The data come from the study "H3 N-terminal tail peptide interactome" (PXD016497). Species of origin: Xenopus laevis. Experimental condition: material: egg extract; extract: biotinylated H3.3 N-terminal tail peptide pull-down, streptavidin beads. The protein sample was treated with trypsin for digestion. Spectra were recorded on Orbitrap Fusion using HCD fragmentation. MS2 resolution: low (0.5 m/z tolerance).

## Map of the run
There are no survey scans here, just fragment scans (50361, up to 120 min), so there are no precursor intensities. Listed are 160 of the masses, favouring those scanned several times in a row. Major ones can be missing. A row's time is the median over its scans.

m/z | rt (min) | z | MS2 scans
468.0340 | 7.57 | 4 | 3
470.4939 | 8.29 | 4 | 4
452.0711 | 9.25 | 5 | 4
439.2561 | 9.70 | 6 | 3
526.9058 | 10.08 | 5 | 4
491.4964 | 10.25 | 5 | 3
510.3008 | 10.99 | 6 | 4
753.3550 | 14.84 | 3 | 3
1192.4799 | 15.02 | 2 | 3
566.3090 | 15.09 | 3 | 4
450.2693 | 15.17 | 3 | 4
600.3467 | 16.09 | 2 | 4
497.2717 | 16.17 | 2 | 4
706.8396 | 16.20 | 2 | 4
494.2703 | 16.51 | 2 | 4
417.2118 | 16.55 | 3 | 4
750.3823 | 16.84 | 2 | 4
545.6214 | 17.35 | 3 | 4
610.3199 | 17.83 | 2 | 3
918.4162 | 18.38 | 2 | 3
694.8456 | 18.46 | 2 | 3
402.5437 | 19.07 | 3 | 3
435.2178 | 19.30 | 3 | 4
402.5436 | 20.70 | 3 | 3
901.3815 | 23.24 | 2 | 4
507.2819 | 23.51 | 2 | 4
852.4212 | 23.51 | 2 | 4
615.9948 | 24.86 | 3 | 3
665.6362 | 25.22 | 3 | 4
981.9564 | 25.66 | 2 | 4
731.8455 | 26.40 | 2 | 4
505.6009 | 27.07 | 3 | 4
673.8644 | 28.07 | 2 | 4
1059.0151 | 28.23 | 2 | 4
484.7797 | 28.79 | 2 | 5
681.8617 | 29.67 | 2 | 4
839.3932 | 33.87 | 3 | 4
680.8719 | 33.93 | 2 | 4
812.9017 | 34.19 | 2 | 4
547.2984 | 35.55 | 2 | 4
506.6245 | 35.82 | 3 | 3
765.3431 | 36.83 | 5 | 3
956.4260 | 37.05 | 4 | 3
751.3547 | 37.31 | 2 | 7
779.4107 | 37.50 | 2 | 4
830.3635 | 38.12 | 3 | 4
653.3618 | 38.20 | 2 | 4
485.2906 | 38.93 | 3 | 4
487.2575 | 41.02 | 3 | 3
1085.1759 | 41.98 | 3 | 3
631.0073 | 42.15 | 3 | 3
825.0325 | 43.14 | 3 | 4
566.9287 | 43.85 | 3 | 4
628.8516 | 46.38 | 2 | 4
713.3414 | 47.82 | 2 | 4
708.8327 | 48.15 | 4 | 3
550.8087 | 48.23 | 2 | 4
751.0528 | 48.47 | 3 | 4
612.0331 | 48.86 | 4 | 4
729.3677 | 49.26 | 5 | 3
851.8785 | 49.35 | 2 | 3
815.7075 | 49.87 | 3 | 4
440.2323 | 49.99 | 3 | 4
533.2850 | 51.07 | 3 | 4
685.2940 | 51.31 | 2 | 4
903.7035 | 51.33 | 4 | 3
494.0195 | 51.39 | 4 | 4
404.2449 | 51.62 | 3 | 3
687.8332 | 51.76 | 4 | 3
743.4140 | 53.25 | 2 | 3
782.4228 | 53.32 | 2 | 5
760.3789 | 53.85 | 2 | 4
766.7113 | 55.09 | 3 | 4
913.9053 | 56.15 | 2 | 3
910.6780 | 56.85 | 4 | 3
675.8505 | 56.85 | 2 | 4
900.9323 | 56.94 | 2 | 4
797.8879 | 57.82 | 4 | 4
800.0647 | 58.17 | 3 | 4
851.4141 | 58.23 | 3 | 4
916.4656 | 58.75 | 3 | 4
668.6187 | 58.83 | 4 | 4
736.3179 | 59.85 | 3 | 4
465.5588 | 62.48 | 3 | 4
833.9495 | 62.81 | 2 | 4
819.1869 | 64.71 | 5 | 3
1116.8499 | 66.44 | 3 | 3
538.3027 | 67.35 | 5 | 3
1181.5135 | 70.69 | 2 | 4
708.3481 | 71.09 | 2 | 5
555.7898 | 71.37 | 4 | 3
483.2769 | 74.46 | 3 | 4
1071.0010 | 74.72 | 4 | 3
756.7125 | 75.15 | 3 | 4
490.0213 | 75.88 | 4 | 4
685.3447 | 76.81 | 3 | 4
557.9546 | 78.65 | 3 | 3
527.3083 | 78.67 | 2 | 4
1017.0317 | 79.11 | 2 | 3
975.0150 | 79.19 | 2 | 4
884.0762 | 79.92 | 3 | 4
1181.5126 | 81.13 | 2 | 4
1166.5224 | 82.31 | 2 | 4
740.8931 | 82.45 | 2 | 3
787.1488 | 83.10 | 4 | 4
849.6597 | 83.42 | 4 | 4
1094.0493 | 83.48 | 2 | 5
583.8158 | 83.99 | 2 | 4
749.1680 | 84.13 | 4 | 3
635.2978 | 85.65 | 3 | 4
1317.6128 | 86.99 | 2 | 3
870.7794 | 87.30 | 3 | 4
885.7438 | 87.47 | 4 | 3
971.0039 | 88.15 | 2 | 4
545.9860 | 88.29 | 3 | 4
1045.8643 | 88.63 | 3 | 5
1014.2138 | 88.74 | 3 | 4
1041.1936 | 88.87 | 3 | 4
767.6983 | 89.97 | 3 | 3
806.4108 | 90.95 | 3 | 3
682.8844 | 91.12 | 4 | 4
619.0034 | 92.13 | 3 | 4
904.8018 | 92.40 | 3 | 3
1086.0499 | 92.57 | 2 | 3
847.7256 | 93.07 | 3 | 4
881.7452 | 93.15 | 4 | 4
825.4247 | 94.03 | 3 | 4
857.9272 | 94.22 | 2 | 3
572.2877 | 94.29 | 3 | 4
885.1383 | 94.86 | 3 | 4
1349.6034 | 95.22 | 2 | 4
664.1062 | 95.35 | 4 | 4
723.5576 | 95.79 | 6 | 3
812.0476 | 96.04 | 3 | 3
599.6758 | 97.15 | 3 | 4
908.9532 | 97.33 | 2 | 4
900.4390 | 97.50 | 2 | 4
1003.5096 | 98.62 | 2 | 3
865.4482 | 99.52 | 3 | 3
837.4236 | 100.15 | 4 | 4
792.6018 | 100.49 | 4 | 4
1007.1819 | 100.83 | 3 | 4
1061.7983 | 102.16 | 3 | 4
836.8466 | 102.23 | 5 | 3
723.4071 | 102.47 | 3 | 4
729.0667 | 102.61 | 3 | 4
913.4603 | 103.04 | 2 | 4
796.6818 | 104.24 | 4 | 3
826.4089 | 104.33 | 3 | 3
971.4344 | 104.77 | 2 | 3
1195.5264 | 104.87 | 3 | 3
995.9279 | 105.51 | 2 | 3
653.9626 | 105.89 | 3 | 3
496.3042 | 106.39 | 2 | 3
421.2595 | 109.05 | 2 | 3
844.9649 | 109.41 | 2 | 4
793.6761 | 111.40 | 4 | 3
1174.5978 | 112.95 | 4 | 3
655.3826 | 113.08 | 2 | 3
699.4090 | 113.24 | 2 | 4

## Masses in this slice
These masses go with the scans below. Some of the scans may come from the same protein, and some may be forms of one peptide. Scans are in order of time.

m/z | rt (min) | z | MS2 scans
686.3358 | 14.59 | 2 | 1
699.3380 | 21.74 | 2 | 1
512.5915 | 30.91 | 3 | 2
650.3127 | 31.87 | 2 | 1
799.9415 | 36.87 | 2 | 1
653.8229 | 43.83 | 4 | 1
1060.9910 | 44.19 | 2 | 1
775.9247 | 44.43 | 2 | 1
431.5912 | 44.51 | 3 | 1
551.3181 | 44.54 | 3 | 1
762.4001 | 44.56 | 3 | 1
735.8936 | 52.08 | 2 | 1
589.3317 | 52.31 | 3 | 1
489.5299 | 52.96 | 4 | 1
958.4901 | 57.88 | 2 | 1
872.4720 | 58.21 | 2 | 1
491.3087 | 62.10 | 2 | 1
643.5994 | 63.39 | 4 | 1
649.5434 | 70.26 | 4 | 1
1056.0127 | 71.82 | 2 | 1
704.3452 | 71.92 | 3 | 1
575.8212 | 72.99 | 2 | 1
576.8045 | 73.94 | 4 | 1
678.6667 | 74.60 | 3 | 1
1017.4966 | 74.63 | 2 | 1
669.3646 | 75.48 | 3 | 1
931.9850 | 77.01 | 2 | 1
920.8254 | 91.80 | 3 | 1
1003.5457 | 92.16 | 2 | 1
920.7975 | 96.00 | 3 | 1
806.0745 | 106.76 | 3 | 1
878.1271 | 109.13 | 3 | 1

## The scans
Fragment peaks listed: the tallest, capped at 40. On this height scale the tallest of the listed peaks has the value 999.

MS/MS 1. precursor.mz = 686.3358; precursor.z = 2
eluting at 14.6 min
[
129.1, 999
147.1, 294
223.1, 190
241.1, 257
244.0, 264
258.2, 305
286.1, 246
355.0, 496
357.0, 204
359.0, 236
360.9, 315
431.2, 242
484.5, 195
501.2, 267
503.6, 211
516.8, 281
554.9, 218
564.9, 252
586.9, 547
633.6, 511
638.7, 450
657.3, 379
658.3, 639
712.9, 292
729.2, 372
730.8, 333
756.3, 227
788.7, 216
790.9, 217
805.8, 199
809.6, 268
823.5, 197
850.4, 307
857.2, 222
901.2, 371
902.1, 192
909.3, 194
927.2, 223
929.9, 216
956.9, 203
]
Labelled peaks: 633.6 y7, 730.8 y8 +P, 258.2 b3 +ADA, 357.0 y8-H2O++
Candidate peptides:
1. ADATPWPAVGSGSR [50%]
2. none of these [50%]

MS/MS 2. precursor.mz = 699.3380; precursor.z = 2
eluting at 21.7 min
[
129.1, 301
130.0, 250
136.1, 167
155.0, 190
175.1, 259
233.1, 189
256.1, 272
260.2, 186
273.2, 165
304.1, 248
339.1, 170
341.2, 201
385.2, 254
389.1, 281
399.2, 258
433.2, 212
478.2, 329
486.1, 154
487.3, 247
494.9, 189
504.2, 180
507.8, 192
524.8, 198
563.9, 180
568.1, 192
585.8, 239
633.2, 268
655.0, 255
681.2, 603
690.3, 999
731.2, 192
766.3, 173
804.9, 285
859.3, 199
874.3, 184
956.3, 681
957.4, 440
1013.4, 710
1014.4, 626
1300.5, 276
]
Labelled peaks: 175.1 y1 +R, 304.1 y2 +E, 433.2 y3 +E, 504.2 y4 +A, 731.2 y6 +NI, 859.3 y8 +GA, 956.3 y9 +P, 1013.4 y10 +G, 1300.5 y13 +GTE, 155.0 b2 +PG, 256.1 b3 +T, 385.2 b4 +E, 486.1 y4-H2O, 690.3 p-H2O++, 957.4 y9 iso1
Candidate peptides:
1. PGTEGPGANIAEER [99%]

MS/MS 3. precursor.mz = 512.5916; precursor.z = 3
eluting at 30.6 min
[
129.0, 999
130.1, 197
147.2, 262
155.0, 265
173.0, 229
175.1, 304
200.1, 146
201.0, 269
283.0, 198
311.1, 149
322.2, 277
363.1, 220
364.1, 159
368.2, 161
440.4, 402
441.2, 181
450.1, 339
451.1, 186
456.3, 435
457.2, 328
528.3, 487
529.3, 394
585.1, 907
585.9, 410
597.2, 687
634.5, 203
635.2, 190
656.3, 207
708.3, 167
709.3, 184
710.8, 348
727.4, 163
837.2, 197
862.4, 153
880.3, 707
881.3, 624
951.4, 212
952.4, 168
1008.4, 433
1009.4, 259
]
Labelled peaks: 175.1 y1 +R, 322.2 y2 +F, 450.1 y3 +Q, 597.2 y4 +F, 708.3 y5 +E(-18.01), 880.3 y7 +AT, 440.4 y7++, 951.4 y8 +A, 1008.4 y9 +G, 200.1 b2 +KA, 201.0 b4++ +EA, 528.3 b6 +GA, 656.3 b8 +GA, 727.4 b9 +A, 862.4 y7-H2O, 311.1 b3-H2O, 1009.4 y9 iso1
Candidate peptides:
1. KAEAGAGAATE(-18.01)FQFR [65%]
2. KAEAGAGAAT(-18.01)EFQFR [25%]
Positional isomers that this scan does not fully resolve.

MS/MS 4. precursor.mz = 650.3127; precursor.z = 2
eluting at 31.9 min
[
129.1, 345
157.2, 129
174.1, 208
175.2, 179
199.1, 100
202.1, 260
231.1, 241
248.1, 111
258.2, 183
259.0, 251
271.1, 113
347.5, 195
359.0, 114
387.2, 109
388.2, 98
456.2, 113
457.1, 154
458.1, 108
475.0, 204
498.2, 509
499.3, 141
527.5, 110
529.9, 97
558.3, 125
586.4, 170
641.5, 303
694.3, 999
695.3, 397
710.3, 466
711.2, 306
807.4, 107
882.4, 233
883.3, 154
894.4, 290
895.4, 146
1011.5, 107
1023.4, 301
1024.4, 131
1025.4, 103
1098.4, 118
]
Labelled peaks: 498.2 y4, 710.3 y6 +PD, 882.4 y8 +GD, 1011.5 y9 +E, 1098.4 y10 +S, 202.1 b2 +NS, 475.0 b5 +SEG, 807.4 y7-H2O, 457.1 b5-H2O, 174.1 a2, 271.1 y2-NH3 or b3-H2O, 641.5 p-H2O++, 499.3 y4 iso1, 883.3 y8 iso1
Candidate peptides:
1. NSSEGDPDPILR [99%]

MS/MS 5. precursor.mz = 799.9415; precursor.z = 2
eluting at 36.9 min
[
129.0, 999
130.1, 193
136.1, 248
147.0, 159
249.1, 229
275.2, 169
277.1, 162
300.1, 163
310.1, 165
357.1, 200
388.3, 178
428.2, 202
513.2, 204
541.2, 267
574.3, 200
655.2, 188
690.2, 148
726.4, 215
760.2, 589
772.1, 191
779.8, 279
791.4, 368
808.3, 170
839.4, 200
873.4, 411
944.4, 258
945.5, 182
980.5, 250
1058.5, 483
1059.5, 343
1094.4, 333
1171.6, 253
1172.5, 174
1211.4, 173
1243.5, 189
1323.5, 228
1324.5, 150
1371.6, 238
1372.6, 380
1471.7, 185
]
Labelled peaks: 147.0 y1 +K, 275.2 y2 +Q, 388.3 y3 +L, 574.3 y5 +GE, 760.2 y7 +GE, 873.4 y8 +L, 944.4 y9 +A, 1058.5 y10 +N, 1171.6 y11 +I, 1371.6 y13 +EA, 357.1 b3 +KVE, 428.2 b4 +A, 541.2 b5 +I, 655.2 b6 +N, 726.4 b7 +A, 839.4 b8 +L, 1211.4 b12, 129.0 y1-H2O, 513.2 b10++ or a5, 945.5 y9 iso1, 1059.5 y10 iso1, 1172.5 y11 iso1
Candidate peptides:
1. KVEAINALGEGELQK [99%]

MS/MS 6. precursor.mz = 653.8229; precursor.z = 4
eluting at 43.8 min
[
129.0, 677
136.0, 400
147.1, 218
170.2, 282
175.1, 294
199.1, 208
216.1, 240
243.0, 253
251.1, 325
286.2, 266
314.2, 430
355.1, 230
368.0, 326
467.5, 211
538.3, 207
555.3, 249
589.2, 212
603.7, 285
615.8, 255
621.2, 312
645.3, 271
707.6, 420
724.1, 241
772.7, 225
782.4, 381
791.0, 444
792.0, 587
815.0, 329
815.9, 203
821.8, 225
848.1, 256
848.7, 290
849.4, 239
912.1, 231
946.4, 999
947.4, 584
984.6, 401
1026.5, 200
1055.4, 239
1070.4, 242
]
Labelled peaks: 175.1 y1 +R, 1070.4 y9, 848.1 y14++, 984.6 y17++ +SSV, 216.1 b2 +QS, 645.3 b6, 286.2 y2-NH3, 199.1 b2-NH3, 136.0 imm. Y
Candidate peptides:
1. QSNSEVSSVIYNPHTSLSIEHQR [90%]

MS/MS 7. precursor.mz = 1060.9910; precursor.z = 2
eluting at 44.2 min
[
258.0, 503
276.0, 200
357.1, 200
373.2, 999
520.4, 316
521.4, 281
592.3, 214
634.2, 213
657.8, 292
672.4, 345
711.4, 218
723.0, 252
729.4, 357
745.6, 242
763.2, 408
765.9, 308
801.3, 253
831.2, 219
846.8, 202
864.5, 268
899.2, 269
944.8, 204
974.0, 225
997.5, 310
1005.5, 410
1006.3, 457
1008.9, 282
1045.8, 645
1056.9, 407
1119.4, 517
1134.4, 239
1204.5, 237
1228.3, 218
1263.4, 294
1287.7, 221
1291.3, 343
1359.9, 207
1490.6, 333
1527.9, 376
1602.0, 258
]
Labelled peaks: 373.2 y3 +PEK, 520.4 y4 +F, 634.2 y5 +N, 1005.5 y8 +ENQ, 1134.4 y9 +E, 1490.6 y12 +DLQ, 974.0 y16++, 258.0 b3-H2O, 357.1 b4-H2O, 729.4 b7-NH3, 276.0 b3 or y2
Candidate peptides:
1. SSTVQQDLQEENQNFPEK [99%]

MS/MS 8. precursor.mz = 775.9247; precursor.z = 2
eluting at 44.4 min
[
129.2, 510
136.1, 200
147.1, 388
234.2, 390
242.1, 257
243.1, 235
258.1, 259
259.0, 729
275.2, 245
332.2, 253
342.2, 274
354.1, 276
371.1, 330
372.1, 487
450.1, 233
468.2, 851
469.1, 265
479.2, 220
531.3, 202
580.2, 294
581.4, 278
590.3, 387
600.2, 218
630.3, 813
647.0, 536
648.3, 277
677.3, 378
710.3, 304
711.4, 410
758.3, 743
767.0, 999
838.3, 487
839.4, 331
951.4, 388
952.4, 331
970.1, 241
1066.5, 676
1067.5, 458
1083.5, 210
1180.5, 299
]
Labelled peaks: 147.1 y1 +K, 234.2 y2 +S, 371.1 y3 +H, 468.2 y4 +P, 710.3 y6 +EL, 838.3 y7 +K, 951.4 y8 +I, 1066.5 y9 +D, 590.3 y10++ +L, 647.0 y11++ +L, 711.4 y12++ +E, 259.0 b2 +EE, 372.1 b3 +L, 600.2 b5 +LD, 1083.5 b9, 1180.5 b10 +P, 450.1 y4-H2O, 354.1 b3-H2O or y3-NH3, 767.0 p-H2O++, 469.1 y4 iso1, 839.4 y7 iso1, 1067.5 y9 iso1
Candidate peptides:
1. EELLDIKELPHSK [99%]

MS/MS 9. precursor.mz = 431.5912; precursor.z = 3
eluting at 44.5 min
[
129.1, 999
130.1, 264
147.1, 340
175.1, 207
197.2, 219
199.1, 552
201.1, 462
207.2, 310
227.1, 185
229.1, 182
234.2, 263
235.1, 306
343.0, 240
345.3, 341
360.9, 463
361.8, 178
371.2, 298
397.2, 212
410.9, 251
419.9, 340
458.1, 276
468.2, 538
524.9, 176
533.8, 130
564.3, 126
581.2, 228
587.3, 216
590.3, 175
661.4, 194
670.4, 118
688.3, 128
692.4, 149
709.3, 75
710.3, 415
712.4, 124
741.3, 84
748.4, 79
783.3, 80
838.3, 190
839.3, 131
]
Compared with scan 8, the neutral mass is about 258.08 Da lighter. Recurring here: scan 8's y1, y2, y3, y4, y6, y7 and y10++.
Labelled peaks: 147.1 y1 +K, 234.2 y2 +S, 371.2 y3 +H, 468.2 y4 +P, 235.1 y4++, 581.2 y5 +L, 710.3 y6 +E, 838.3 y7 +K, 419.9 y7++, 533.8 y9++ +DI, 590.3 y10++ +L, 227.1 b2 +LL, 712.4 b6, 129.1 y1-H2O, 410.9 y7-H2O++, 524.9 y9-H2O++, 199.1 a2, 839.3 y7 iso1
Candidate peptides:
1. LLDIKELPHSK [99%]

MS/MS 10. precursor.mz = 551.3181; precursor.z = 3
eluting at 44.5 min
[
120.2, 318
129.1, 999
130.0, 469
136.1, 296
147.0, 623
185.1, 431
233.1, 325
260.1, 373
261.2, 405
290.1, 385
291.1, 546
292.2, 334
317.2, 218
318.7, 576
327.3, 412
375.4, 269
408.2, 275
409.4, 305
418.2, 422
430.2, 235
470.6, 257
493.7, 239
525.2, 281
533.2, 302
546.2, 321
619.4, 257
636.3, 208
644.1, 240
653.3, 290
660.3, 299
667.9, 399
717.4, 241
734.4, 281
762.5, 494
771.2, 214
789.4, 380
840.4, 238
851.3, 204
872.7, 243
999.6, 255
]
Labelled peaks: 147.0 y1 +K, 260.1 y2 +I, 317.2 y3 +G, 430.2 y4 +L, 660.3 y6 +TE, 789.4 y7 +E, 999.6 y9 +PL, 762.5 y14++, 653.3 b6, 327.3 b6++, 408.2 b11+++, 129.1 y1-H2O, 636.3 b6-NH3
Candidate peptides:
1. KGPRVDPLETELGIK [99%]

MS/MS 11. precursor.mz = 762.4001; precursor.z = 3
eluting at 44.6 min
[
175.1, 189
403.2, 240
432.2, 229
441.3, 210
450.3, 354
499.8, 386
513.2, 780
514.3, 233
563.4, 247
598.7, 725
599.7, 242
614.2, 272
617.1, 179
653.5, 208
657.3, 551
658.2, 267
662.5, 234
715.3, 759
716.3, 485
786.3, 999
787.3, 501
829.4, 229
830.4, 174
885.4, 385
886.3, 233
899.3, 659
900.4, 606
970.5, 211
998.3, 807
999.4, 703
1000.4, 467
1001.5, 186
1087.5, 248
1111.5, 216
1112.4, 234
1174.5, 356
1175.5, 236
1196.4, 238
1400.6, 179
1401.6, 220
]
Labelled peaks: 175.1 y1 +R, 513.2 y4 +PLQ, 614.2 y5 +T, 715.3 y6 +T, 786.3 y7 +A, 885.4 y8 +V, 1000.4 y9 +D, 1087.5 y10 +S, 1174.5 y11 +S, 899.3 b8, 450.3 b8++, 998.3 b9 +V, 499.8 b9++, 1111.5 b10 +L, 1400.6 b13 +SSD, 441.3 b8-H2O++, 970.5 a9, 514.3 y4 iso1, 787.3 y7 iso1, 886.3 y8 iso1, 1001.5 y9 iso1, 1175.5 y11 iso1
Candidate peptides:
1. VNRNQESAVLSSDVATTPLQR [99%]

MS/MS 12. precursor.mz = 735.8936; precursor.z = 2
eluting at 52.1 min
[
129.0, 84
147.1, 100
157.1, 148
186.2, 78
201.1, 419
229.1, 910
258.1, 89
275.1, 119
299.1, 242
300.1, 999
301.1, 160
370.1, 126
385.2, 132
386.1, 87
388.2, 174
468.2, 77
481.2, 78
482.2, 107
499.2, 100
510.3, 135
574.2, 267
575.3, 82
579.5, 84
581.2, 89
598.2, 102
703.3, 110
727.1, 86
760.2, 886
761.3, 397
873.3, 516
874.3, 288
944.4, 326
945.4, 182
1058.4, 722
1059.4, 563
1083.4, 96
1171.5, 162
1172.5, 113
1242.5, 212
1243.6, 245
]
Against scan 5, this peptide measures about 128.10 Da lighter. Shared peaks include scan 5's y2, y3, y5, y7, y8, y9, y10 and y11. Shifted by that mass: that scan's b3 to 229.1 (b2 here), b4 to 300.1 (b3 here), b7 to 598.2 (b6 here), b12 to 1083.4 (b11 here).
Labelled peaks: 147.1 y1 +K, 275.1 y2 +Q, 388.2 y3 +L, 574.2 y5 +GE, 703.3 y6 +E, 760.2 y7 +G, 873.3 y8 +L, 944.4 y9 +A, 1058.4 y10 +N, 1171.5 y11 +I, 1242.5 y12 +A, 229.1 b2 +VE, 300.1 b3 +A, 598.2 b6 +INA, 1083.4 b11, 129.0 y1-H2O, 258.1 y2-NH3, 370.1 y3-H2O, 510.3 b5-NH3, 581.2 b6-NH3, 201.1 a2, 385.2 a4, 499.2 a5 or y4-H2O, 727.1 p-H2O++, 575.3 y5 iso1, 761.3 y7 iso1, 874.3 y8 iso1, 945.4 y9 iso1, 1059.4 y10 iso1, 1172.5 y11 iso1
Candidate peptides:
1. VEAINALGEGELQK [99%]

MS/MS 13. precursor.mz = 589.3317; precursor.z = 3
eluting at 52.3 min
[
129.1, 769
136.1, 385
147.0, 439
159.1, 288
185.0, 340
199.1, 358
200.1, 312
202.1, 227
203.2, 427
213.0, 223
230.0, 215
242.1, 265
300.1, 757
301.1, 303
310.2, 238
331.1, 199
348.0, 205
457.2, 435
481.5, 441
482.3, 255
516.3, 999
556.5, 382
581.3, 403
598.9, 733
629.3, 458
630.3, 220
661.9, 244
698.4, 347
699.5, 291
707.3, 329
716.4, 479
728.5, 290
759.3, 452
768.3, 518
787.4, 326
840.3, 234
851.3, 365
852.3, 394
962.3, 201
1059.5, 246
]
Labelled peaks: 147.0 y1 +K, 310.2 y2 +Y, 457.2 y3 +F, 707.3 y5 +HI, 851.3 y7 +GS, 202.1 b3++ +RFV, 516.3 b4 +L, 629.3 b5 +L, 716.4 b6 +S, 787.4 b7 +A, 1059.5 b10 +QGS, 598.9 b11++ +H, 698.4 b6-H2O, 129.1 a1 or y1-H2O, 136.1 imm. Y, 630.3 b5 iso1
Candidate peptides:
1. RFVLLSAQGSHIFYK [99%]

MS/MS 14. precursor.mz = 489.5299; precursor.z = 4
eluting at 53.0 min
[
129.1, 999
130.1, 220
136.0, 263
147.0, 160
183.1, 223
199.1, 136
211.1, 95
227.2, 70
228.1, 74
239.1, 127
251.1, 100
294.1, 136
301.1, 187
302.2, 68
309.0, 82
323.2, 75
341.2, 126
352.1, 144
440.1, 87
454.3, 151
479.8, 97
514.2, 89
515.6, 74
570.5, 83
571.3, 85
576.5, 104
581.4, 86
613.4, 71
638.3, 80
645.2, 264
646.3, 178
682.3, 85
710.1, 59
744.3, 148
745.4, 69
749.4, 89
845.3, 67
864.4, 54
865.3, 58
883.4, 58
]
Labelled peaks: 147.0 y1 +K, 294.1 y2 +F, 645.2 y5 +THL, 323.2 y5++, 744.3 y6 +V, 845.3 y7 +T, 581.4 y10++ +DSN, 864.4 y15++, 576.5 y15+++, 228.1 b2 +KV, 440.1 b4 +PD, 341.2 b6++ +KL, 129.1 y1-H2O, 749.4 y13-H2O++, 211.1 b2-NH3, 745.4 y6 iso1
Candidate peptides:
1. KVPDKLLDSNTVTHLFK [99%]

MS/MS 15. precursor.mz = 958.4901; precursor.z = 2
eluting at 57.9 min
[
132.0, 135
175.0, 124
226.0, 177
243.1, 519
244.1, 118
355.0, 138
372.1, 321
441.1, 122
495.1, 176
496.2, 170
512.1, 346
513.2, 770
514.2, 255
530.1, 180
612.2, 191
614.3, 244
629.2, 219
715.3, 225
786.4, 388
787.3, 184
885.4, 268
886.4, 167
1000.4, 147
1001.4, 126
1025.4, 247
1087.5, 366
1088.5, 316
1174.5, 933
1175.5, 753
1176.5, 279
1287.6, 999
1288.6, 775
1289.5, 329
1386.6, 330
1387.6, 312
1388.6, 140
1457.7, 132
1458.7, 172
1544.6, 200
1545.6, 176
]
Compared with scan 11, this peptide measures about 369.21 Da lighter. The peaks in common include scan 11's y4, y5, y6, y7, y8, y9, y10 and y11. Shifted by that mass: that scan's b8 to 530.1 (b5 here), b9 to 629.2 (b6 here).
Labelled peaks: 175.0 y1 +R, 513.2 y4 +PLQ, 614.3 y5 +T, 715.3 y6 +T, 786.4 y7 +A, 885.4 y8 +V, 1000.4 y9 +D, 1087.5 y10 +S, 1174.5 y11 +S, 1287.6 y12 +L, 1386.6 y13 +V, 1457.7 y14 +A, 1544.6 y15 +S, 243.1 b2 +NQ, 372.1 b3 +E, 530.1 b5 +SA, 629.2 b6 +V, 495.1 y4-H2O, 226.0 b2-NH3, 355.0 b3-NH3, 441.1 b4-H2O, 512.1 b5-H2O, 612.2 b6-NH3, 514.2 y4 iso1, 787.3 y7 iso1, 886.4 y8 iso1, 1088.5 y10 iso1, 1175.5 y11 iso1, 1288.6 y12 iso1, 1387.6 y13 iso1, 1545.6 y15 iso1
Candidate peptides:
1. NQESAVLSSDVATTPLQR [99%]

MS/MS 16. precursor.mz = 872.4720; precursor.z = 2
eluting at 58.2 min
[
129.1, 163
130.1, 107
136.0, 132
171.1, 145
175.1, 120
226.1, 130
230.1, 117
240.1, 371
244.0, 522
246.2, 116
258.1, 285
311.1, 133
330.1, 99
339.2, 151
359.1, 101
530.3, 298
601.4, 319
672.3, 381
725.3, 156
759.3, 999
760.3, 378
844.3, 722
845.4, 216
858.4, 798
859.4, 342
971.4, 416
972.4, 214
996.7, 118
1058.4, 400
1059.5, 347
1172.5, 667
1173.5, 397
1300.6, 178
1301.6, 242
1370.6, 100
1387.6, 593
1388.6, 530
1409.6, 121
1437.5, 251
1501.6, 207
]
Labelled peaks: 175.1 y1 +R, 246.2 y2 +A, 359.1 y3 +I, 530.3 y5 +GN, 601.4 y6 +A, 672.3 y7 +A, 759.3 y8 +S, 858.4 y9 +V, 971.4 y10 +L, 1058.4 y11 +S, 1172.5 y12 +N, 1300.6 y13 +Q, 1387.6 y14 +S, 171.1 b2 +VA, 258.1 b3 +S, 1370.6 y14-NH3, 240.1 b3-H2O, 339.2 b4-H2O, 230.1 a3, 760.3 y8 iso1, 859.4 y9 iso1, 972.4 y10 iso1, 1173.5 y12 iso1, 1388.6 y14 iso1
Candidate peptides:
1. VASVSQNSLVSAAGNIAR [99%]

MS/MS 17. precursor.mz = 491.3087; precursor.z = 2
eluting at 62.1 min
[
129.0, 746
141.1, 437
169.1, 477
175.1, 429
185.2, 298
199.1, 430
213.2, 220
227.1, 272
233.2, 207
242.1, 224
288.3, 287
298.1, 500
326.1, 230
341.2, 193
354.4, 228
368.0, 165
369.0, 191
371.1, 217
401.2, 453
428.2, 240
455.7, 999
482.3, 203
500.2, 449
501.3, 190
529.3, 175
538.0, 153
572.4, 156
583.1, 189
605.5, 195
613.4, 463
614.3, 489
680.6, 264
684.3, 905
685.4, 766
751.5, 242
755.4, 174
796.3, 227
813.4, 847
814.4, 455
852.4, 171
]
Labelled peaks: 175.1 y1 +R, 288.3 y2 +L, 401.2 y3 +L, 500.2 y4 +V, 613.4 y5 +L, 684.3 y6 +A, 813.4 y7 +E, 455.7 y8++ +P, 169.1 b2 +AP, 298.1 b3 +E, 369.0 b4 +A, 141.1 a2, 341.2 a4, 501.3 y4 iso1, 814.4 y7 iso1
Candidate peptides:
1. APEALVLLR [99%]

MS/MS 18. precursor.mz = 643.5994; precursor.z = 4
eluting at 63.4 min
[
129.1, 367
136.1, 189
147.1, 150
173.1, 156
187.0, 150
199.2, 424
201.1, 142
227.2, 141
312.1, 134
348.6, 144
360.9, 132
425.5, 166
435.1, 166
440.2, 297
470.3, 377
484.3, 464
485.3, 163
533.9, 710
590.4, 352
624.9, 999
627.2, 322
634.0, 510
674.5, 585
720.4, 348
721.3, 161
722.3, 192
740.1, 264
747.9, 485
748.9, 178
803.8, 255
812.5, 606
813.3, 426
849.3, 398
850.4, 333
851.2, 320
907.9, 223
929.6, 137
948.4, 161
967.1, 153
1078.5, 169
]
Labelled peaks: 147.1 y1 +K, 720.4 y7, 360.9 y7++, 849.3 y8 +E, 425.5 y8++, 948.4 y9 +V, 136.1 b2++ +LR, 435.1 b8++, 484.3 b9++ +V, 533.9 b10++ +V, 590.4 b11++ +L, 634.0 b12++ +S, 747.9 b14++ +VE, 812.5 b15++ +E, 129.1 y1-H2O, 624.9 b12-H2O++, 674.5 b13-H2O++, 721.3 y7 iso1
Candidate peptides:
1. LRESTHSGVVLSVEEVEAGFKGLK [90%]

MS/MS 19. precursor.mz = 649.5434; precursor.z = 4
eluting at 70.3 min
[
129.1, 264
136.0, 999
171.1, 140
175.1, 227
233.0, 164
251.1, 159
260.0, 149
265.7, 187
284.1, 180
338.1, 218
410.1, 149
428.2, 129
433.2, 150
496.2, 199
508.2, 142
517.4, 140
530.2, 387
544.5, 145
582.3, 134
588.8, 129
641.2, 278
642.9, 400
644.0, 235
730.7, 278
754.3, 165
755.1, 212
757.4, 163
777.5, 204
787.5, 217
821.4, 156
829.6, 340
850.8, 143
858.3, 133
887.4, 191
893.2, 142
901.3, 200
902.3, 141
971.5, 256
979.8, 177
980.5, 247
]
Labelled peaks: 175.1 y1 +R, 433.2 y4 +NSG, 530.2 y5 +P, 265.7 y5++, 893.2 y8 +SLY, 980.5 y9 +S, 829.6 y14++, 979.8 y16++ +WD, 251.1 a2, 338.1 a3, 136.0 imm. Y
Candidate peptides:
1. YDSDGVWDPEKWHSSLYPNSGR [90%]

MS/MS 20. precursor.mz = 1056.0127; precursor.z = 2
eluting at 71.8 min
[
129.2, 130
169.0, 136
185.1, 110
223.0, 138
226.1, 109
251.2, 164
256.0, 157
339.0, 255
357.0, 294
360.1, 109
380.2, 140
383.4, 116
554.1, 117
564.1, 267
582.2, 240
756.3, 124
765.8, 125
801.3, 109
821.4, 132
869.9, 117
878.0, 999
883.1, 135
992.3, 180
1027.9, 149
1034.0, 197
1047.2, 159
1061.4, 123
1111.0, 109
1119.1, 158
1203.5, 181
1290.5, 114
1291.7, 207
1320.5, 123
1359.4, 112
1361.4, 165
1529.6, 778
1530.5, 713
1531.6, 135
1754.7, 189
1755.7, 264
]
Labelled peaks: 360.1 y4, 1061.4 y10, 1203.5 y12 +AA, 1290.5 y13 +S, 1361.4 y14 +A, 1529.6 y16 +PA, 765.8 y16++, 801.3 y17++ +A, 1754.7 y19 +PG, 878.0 y19++, 185.1 b2 +PS, 256.0 b3 +A, 357.0 b4 +T, 582.2 b7 +PGA, 821.4 b10 +PAA, 756.3 y16-H2O++, 339.0 b4-H2O, 564.1 b7-H2O, 1530.5 y16 iso1
Candidate peptides:
1. PSATPGAPAASAAMQEALEGAGR [90%]

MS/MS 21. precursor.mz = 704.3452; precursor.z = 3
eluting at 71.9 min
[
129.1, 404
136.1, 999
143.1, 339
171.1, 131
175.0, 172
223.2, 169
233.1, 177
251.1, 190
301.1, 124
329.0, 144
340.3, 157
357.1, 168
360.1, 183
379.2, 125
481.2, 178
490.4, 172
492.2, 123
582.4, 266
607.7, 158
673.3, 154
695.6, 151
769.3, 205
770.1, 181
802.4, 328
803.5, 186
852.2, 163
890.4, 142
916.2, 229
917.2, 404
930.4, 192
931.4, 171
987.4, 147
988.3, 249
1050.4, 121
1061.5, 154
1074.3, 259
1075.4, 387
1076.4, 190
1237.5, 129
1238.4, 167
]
Same neutral mass as scan 20, at another charge and at about the same time. Recurring here: that scan's b4, y4 and y10.
Labelled peaks: 175.0 y1 +R, 360.1 y4 +GAG, 673.3 y7 +ALE, 802.4 y8 +E, 930.4 y9 +Q, 1061.5 y10 +M, 357.1 b4, 340.3 b8++, 490.4 b12++, 1050.4 b13 +A, 890.4 b11-H2O, 481.2 b12-H2O++, 329.0 a4, 582.4 b7 or b14-H2O++, 803.5 y8 iso1
Candidate peptides:
1. PSATPGAPAASAAMQEALEGAGR [90%]

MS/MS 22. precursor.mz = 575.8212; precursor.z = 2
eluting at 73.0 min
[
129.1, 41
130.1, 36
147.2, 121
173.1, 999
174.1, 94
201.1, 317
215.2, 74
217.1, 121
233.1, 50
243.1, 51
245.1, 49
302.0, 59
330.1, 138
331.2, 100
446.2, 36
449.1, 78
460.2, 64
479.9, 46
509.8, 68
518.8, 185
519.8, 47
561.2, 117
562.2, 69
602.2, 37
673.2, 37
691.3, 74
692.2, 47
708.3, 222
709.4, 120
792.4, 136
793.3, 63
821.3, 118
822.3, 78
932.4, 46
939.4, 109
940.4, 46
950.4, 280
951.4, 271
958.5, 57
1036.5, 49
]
Labelled peaks: 147.2 y1 +K, 331.2 y3 +AI, 460.2 y4 +E, 561.2 y5 +T, 708.3 y6 +F, 821.3 y7 +L, 950.4 y8 +E, 201.1 b2 +SI, 330.1 b3 +E, 129.1 y1-H2O, 243.1 y2-NH3, 932.4 y8-H2O, 673.2 b6-H2O, 173.1 a2, 302.0 a3, 792.4 a7, 709.4 y6 iso1, 822.3 y7 iso1
Candidate peptides:
1. SIELFTEAIK [99%]

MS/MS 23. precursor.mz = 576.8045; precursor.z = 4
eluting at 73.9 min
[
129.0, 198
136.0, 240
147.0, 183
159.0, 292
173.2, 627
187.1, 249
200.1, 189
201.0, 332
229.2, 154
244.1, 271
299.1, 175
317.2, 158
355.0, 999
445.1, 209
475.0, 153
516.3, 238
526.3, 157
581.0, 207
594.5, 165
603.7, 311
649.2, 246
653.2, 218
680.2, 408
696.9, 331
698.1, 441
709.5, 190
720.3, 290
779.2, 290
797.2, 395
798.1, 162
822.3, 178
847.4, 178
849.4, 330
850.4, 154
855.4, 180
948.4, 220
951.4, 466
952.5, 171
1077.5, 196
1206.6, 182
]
Labelled peaks: 147.0 y1 +K, 317.2 y3 +GL, 159.0 y3++, 445.1 y4 +K, 649.2 y6 +GF, 720.3 y7 +A, 849.4 y8 +E, 948.4 y9 +V, 1077.5 y10 +E, 1206.6 y11 +E, 603.7 y11++, 653.2 y12++ +V, 696.9 y13++ +S, 698.1 b7, 797.2 b8 +V, 129.0 y1-H2O, 299.1 y3-H2O, 581.0 b6-H2O, 680.2 b7-H2O, 779.2 b8-H2O, 798.1 b8 iso1, 850.4 y8 iso1
Candidate peptides:
1. ESTHSGVVLSVEEVEAGFKGLK via the M+2 peak [99%]

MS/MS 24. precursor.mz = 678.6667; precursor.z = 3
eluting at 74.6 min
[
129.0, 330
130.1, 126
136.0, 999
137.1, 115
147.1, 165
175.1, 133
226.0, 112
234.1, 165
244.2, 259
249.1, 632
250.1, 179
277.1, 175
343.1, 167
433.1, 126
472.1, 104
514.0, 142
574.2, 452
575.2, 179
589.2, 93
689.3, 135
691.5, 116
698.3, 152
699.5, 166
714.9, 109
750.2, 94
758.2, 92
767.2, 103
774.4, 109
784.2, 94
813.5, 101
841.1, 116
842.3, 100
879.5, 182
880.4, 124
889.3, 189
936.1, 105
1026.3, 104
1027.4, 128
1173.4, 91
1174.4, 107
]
Labelled peaks: 147.1 y1 +K, 234.1 y2 +S, 574.2 y5 +PNE, 689.3 y6 +D, 889.3 y8 +SI, 514.0 y9++ +H, 343.1 y9+++, 1173.4 y10 +F, 758.2 y13++ +VEL, 879.5 y15++ +NE, 936.1 y16++ +L, 277.1 b2 +YL, 129.0 y1-H2O, 699.5 y12-H2O++, 813.5 y14-H2O++, 249.1 a2, 136.0 imm. Y, 575.2 y5 iso1
Candidate peptides:
1. YLNEVELFHSIDPNESK [99%]

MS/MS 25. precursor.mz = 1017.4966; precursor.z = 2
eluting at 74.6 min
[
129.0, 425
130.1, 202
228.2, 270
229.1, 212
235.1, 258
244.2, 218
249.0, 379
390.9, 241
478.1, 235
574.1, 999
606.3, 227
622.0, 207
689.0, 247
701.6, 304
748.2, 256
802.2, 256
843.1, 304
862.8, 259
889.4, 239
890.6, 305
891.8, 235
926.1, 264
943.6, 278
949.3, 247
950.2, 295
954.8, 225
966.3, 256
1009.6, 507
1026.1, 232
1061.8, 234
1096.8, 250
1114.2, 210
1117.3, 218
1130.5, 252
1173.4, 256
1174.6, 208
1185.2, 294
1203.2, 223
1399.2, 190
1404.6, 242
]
Same neutral mass as scan 24, at another charge and at about the same time. Shared peaks include scan 24's y5, y6, y8 and y10.
Labelled peaks: 574.1 y5, 689.0 y6 +D, 802.2 y7 +I, 889.4 y8 +S, 1026.1 y9 +H, 1173.4 y10 +F, 390.9 b3 +YLN, 748.2 b6 +EVE, 129.0 y1-H2O, 843.1 b7-H2O, 249.0 a2
Candidate peptides:
1. YLNEVELFHSIDPNESK [99%]

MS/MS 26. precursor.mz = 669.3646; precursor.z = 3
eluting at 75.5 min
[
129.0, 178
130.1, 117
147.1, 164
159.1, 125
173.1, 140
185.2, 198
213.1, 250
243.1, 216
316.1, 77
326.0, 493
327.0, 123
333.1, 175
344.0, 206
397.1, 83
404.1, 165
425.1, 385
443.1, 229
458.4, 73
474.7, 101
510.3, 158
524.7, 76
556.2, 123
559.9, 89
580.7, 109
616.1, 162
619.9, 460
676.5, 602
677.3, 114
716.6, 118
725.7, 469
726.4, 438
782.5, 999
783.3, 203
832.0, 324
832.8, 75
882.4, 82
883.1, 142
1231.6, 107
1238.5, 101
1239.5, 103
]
Labelled peaks: 147.1 y1 +K, 333.1 y2 +W, 404.1 y3 +A, 1238.5 y12, 619.9 y12++, 676.5 y13++ +I, 725.7 y14++ +V, 782.5 y15++ +L, 832.0 y16++ +V, 243.1 b2 +(+42.01)-AE, 344.0 b3 +T, 443.1 b4 +V, 556.2 b5 +L, 129.0 y1-H2O, 326.0 b3-H2O, 425.1 b4-H2O, 882.4 b9 or y17++, 159.1 imm. W
Candidate peptides:
1. (+42.01)-AETVLVIGGGGREHALAWK [99%]

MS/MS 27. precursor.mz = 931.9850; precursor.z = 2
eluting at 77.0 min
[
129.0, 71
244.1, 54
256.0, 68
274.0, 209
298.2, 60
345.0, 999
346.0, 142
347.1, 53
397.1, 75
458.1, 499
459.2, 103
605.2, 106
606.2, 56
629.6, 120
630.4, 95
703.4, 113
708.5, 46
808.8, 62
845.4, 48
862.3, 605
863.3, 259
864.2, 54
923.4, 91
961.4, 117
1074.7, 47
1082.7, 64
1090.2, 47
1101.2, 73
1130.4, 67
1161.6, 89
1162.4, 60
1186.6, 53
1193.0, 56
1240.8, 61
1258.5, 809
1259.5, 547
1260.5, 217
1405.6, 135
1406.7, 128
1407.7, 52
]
Labelled peaks: 862.3 y9, 961.4 y10 +V, 1161.6 y12 +SL, 1258.5 y13 +P, 629.6 y13++, 1405.6 y14 +F, 703.4 y14++, 274.0 b3 +(+42.01)-SSG, 345.0 b4 +A, 458.1 b5 +L, 605.2 b6 +F, 129.0 y1-H2O, 845.4 y9-NH3, 256.0 b3-H2O, 459.2 b5 iso1, 606.2 b6 iso1, 863.3 y9 iso1, 1162.4 y12 iso1, 1259.5 y13 iso1, 1406.7 y14 iso1
Candidate peptides:
1. (+42.01)-SSGALFPSLVPGSRGSSSK [99%]

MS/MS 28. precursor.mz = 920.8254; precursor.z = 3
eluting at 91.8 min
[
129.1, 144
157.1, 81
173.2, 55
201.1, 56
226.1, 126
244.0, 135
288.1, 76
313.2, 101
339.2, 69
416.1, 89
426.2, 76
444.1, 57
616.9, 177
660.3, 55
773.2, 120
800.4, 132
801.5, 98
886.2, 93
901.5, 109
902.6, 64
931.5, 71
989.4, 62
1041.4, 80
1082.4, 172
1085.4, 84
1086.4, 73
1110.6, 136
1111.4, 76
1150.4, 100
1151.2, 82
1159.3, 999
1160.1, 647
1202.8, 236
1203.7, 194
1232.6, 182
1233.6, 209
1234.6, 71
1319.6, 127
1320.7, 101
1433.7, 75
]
Labelled peaks: 800.4 y7, 901.5 y8 +T, 1232.6 y11 +PSF, 616.9 y11++, 1319.6 y12 +S, 660.3 y12++, 1082.4 y21++, 1159.3 y23++ +PG, 1202.8 y24++ +S, 157.1 b2 +GV, 244.0 b3 +S, 444.1 b5 +LS, 226.1 b3-H2O, 339.2 b4-H2O, 426.2 b5-H2O, 129.1 a2 or y1-H2O, 416.1 y3 or a5, 1110.6 y22++ or b13, 902.6 y8 iso1, 1320.7 y12 iso1
Candidate peptides:
1. GVSLSPGPGASVTSMLSPSFTPTSVIRK [90%]

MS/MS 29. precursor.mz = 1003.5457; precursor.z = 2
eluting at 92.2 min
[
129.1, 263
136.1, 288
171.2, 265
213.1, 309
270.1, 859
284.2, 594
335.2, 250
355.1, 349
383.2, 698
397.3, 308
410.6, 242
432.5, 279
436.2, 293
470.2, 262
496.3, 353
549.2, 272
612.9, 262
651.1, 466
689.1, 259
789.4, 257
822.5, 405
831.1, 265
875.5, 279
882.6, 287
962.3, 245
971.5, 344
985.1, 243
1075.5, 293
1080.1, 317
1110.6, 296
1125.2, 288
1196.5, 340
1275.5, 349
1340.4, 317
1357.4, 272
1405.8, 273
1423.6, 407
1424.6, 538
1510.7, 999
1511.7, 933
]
Labelled peaks: 335.2 y3 +STK, 436.2 y4 +T, 549.2 y5 +I, 1423.6 y14, 1510.7 y15 +S, 171.2 b2 +VA, 270.1 b3 +V, 383.2 b4 +L, 496.3 b5 +I, 129.1 y1-H2O, 355.1 a4, 1511.7 y15 iso1
Candidate peptides:
1. VAVLISGTGTNMEALITSTK [90%]

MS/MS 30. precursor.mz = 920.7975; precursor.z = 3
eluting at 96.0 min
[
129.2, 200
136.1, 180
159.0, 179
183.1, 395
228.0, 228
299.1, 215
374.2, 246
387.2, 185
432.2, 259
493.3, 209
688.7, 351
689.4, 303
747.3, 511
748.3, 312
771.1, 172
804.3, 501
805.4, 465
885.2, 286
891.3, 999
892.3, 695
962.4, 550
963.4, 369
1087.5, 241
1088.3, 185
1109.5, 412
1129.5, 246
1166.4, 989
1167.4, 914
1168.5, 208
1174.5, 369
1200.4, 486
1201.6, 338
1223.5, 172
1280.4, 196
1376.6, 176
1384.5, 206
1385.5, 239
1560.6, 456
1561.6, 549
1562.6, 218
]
Labelled peaks: 747.3 y6, 374.2 y6++, 804.3 y7 +G, 891.3 y8 +S, 962.4 y9 +A, 1109.5 y10 +F, 1166.4 y11 +G, 1376.6 y13 +PI, 688.7 y13++, 1560.6 y15 +PS, 159.0 b2 +AS, 432.2 b5 +SAD, 1087.5 b10, 1200.4 b11 +I, 1384.5 b13 +PS, 228.0 b3-H2O, 299.1 b4-H2O, 1280.4 b12-NH3, 136.1 imm. Y, 748.3 y6 iso1, 892.3 y8 iso1, 963.4 y9 iso1, 1088.3 b10 iso1, 1167.4 y11 iso1, 1201.6 b11 iso1, 1561.6 y15 iso1
Candidate peptides:
1. ASSADYLQNHIPSPIGFASGPSQFLR [90%]

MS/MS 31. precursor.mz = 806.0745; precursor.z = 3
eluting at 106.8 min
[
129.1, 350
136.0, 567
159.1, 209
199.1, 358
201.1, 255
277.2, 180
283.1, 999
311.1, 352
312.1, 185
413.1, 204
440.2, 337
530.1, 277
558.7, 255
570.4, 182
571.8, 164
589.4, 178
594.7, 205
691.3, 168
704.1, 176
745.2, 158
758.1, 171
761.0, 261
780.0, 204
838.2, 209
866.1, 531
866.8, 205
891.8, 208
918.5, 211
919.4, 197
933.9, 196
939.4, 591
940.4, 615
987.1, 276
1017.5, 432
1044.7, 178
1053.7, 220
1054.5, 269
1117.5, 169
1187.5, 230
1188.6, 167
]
Labelled peaks: 589.4 y5, 918.5 y8 +ITD, 1017.5 y9 +V, 594.7 y11++ +AV, 780.0 y14++ +IEE, 866.1 y16++ +GD, 939.4 y17++ +F, 1053.7 y19++ +EV, 311.1 b2 +YF, 440.2 b3 +E, 129.1 y1-H2O, 1044.7 y19-H2O++, 691.3 b12-H2O++, 283.1 a2, 558.7 y15+++ or y10++, 136.0 imm. Y
Candidate peptides:
1. YFEVFGDIEEAVVITDRQTGK [99%]

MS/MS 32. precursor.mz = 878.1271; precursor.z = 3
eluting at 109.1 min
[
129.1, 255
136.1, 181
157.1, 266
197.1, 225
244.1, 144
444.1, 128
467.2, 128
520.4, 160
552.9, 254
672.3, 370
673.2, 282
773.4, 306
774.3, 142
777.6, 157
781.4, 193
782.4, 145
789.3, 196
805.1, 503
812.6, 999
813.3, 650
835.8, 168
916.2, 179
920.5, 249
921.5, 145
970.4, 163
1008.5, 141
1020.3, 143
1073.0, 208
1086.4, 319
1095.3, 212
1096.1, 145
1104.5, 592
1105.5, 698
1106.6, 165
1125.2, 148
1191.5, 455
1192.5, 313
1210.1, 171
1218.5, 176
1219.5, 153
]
Compared with scan 28, this peptide measures about 128.09 Da lighter. Shared peaks include scan 28's b2, b3 and b5. Moved by the same mass, divided by the ion's charge: that scan's y7 to 672.3 (y6 here), y8 to 773.4 (y7 here), y11 to 1104.5 (y10 here), y11++ to 552.9 (y10++ here), y12 to 1191.5 (y11 here).
Labelled peaks: 672.3 y6, 773.4 y7 +T, 920.5 y8 +F, 1104.5 y10 +PS, 552.9 y10++, 1191.5 y11 +S, 812.6 y15++, 1095.3 y22++, 157.1 b2 +GV, 244.1 b3 +S, 444.1 b5 +LS, 813.3 b18++, 129.1 a2, 774.3 y7 iso1, 921.5 y8 iso1, 1192.5 y11 iso1
Candidate peptides:
1. GVSLSPGPGASVTSMLSPSFTPTSVIR [90%]

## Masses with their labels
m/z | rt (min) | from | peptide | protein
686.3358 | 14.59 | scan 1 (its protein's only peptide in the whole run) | ADATPWPAVGSGSR (uncertain) | dpyd.L, if the peptide is right (rests on one peptide)
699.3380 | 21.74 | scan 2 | PGTEGPGANIAEER | dhx35.S
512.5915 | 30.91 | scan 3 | KAEAGAGAATE(-18.01)FQFR (site uncertain) | rps10
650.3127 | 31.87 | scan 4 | NSSEGDPDPILR | dhx35.S
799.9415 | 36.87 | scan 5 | KVEAINALGEGELQK | st13.L
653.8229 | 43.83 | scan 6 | QSNSEVSSVIYNPHTSLSIEHQR | dhx35.S
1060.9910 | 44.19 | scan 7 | SSTVQQDLQEENQNFPEK | timeless.S
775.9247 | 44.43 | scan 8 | EELLDIKELPHSK | eif4enif1.S
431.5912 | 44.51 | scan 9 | LLDIKELPHSK | eif4enif1.S
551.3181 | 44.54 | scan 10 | KGPRVDPLETELGIK | ube3a.S
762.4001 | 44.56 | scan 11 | VNRNQESAVLSSDVATTPLQR | eif4enif1.S
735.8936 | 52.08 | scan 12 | VEAINALGEGELQK | st13.L
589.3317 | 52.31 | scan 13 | RFVLLSAQGSHIFYK | nup155.L
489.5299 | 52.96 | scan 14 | KVPDKLLDSNTVTHLFK | a variant or close relative of psma6.L
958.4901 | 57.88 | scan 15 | NQESAVLSSDVATTPLQR | eif4enif1.S
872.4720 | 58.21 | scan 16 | VASVSQNSLVSAAGNIAR | nup155.L
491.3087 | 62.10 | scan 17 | APEALVLLR | timeless.S
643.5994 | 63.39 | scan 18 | LRESTHSGVVLSVEEVEAGFKGLK | eif4enif1.S
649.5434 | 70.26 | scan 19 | YDSDGVWDPEKWHSSLYPNSGR | eif4enif1.S
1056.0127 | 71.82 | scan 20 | PSATPGAPAASAAMQEALEGAGR | nup155.L
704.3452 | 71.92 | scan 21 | PSATPGAPAASAAMQEALEGAGR | nup155.L
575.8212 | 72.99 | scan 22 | SIELFTEAIK | st13.L
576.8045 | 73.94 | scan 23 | ESTHSGVVLSVEEVEAGFKGLK via the M+2 peak | eif4enif1.S
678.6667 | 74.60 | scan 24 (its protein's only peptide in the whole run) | YLNEVELFHSIDPNESK | ptges3.S (rests on one peptide)
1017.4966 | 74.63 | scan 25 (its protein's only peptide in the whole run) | YLNEVELFHSIDPNESK | ptges3.S (rests on one peptide)
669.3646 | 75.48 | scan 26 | (+42.01)-AETVLVIGGGGREHALAWK | a variant or close relative of gart.L
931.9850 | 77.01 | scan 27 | (+42.01)-SSGALFPSLVPGSRGSSSK | adrm1-a (or a close relative)
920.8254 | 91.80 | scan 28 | GVSLSPGPGASVTSMLSPSFTPTSVIRK | eif4enif1.S
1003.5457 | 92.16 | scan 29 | VAVLISGTGTNMEALITSTK | gart.L
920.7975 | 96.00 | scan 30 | ASSADYLQNHIPSPIGFASGPSQFLR | a variant or close relative of eif4enif1.S
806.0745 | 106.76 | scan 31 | YFEVFGDIEEAVVITDRQTGK | rbm24-a (or a close relative)
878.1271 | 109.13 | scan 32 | GVSLSPGPGASVTSMLSPSFTPTSVIR | eif4enif1.S

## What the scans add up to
- Scans 2, 4 and 6: 3 peptides of Probable ATP-dependent RNA helicase DHX35 (dhx35.S, A0A974BTL4). These scans cover residues 10-46 and 592-603 of its 698 residues.
- Scans 5, 12 and 22: 3 peptides of MGC79131 protein (st13.L, Q6AZU4). These scans cover residues 116-140 of its 376 residues.
- Scans 7 and 17: 2 peptides of protein timeless homolog isoform X1 (timeless.S, A0A1L8H9R2). These scans cover residues 610-618 and 1155-1172 of its 1288 residues.
- Scans 8, 9, 11, 15, 18, 19, 23, 28, 30 and 32: 10 peptides of Eukaryotic translation initiation factor 4E nuclear import factor 1 S homeolog isoform X1 (eif4enif1.S, A0A8J1LRY4) or of its close relatives.
- Scans 13, 16, 20 and 21: 3 peptides of Nuclear pore complex protein Nup155 (nup155.L, Q7ZWL0). These scans cover residues 2-24, 309-326 and 493-507 of its 1388 residues.
- Scans 26 and 29: 2 peptides of Trifunctional purine biosynthetic protein adenosine-3 (gart.L, A0A1L8HCS3) or of its close relatives.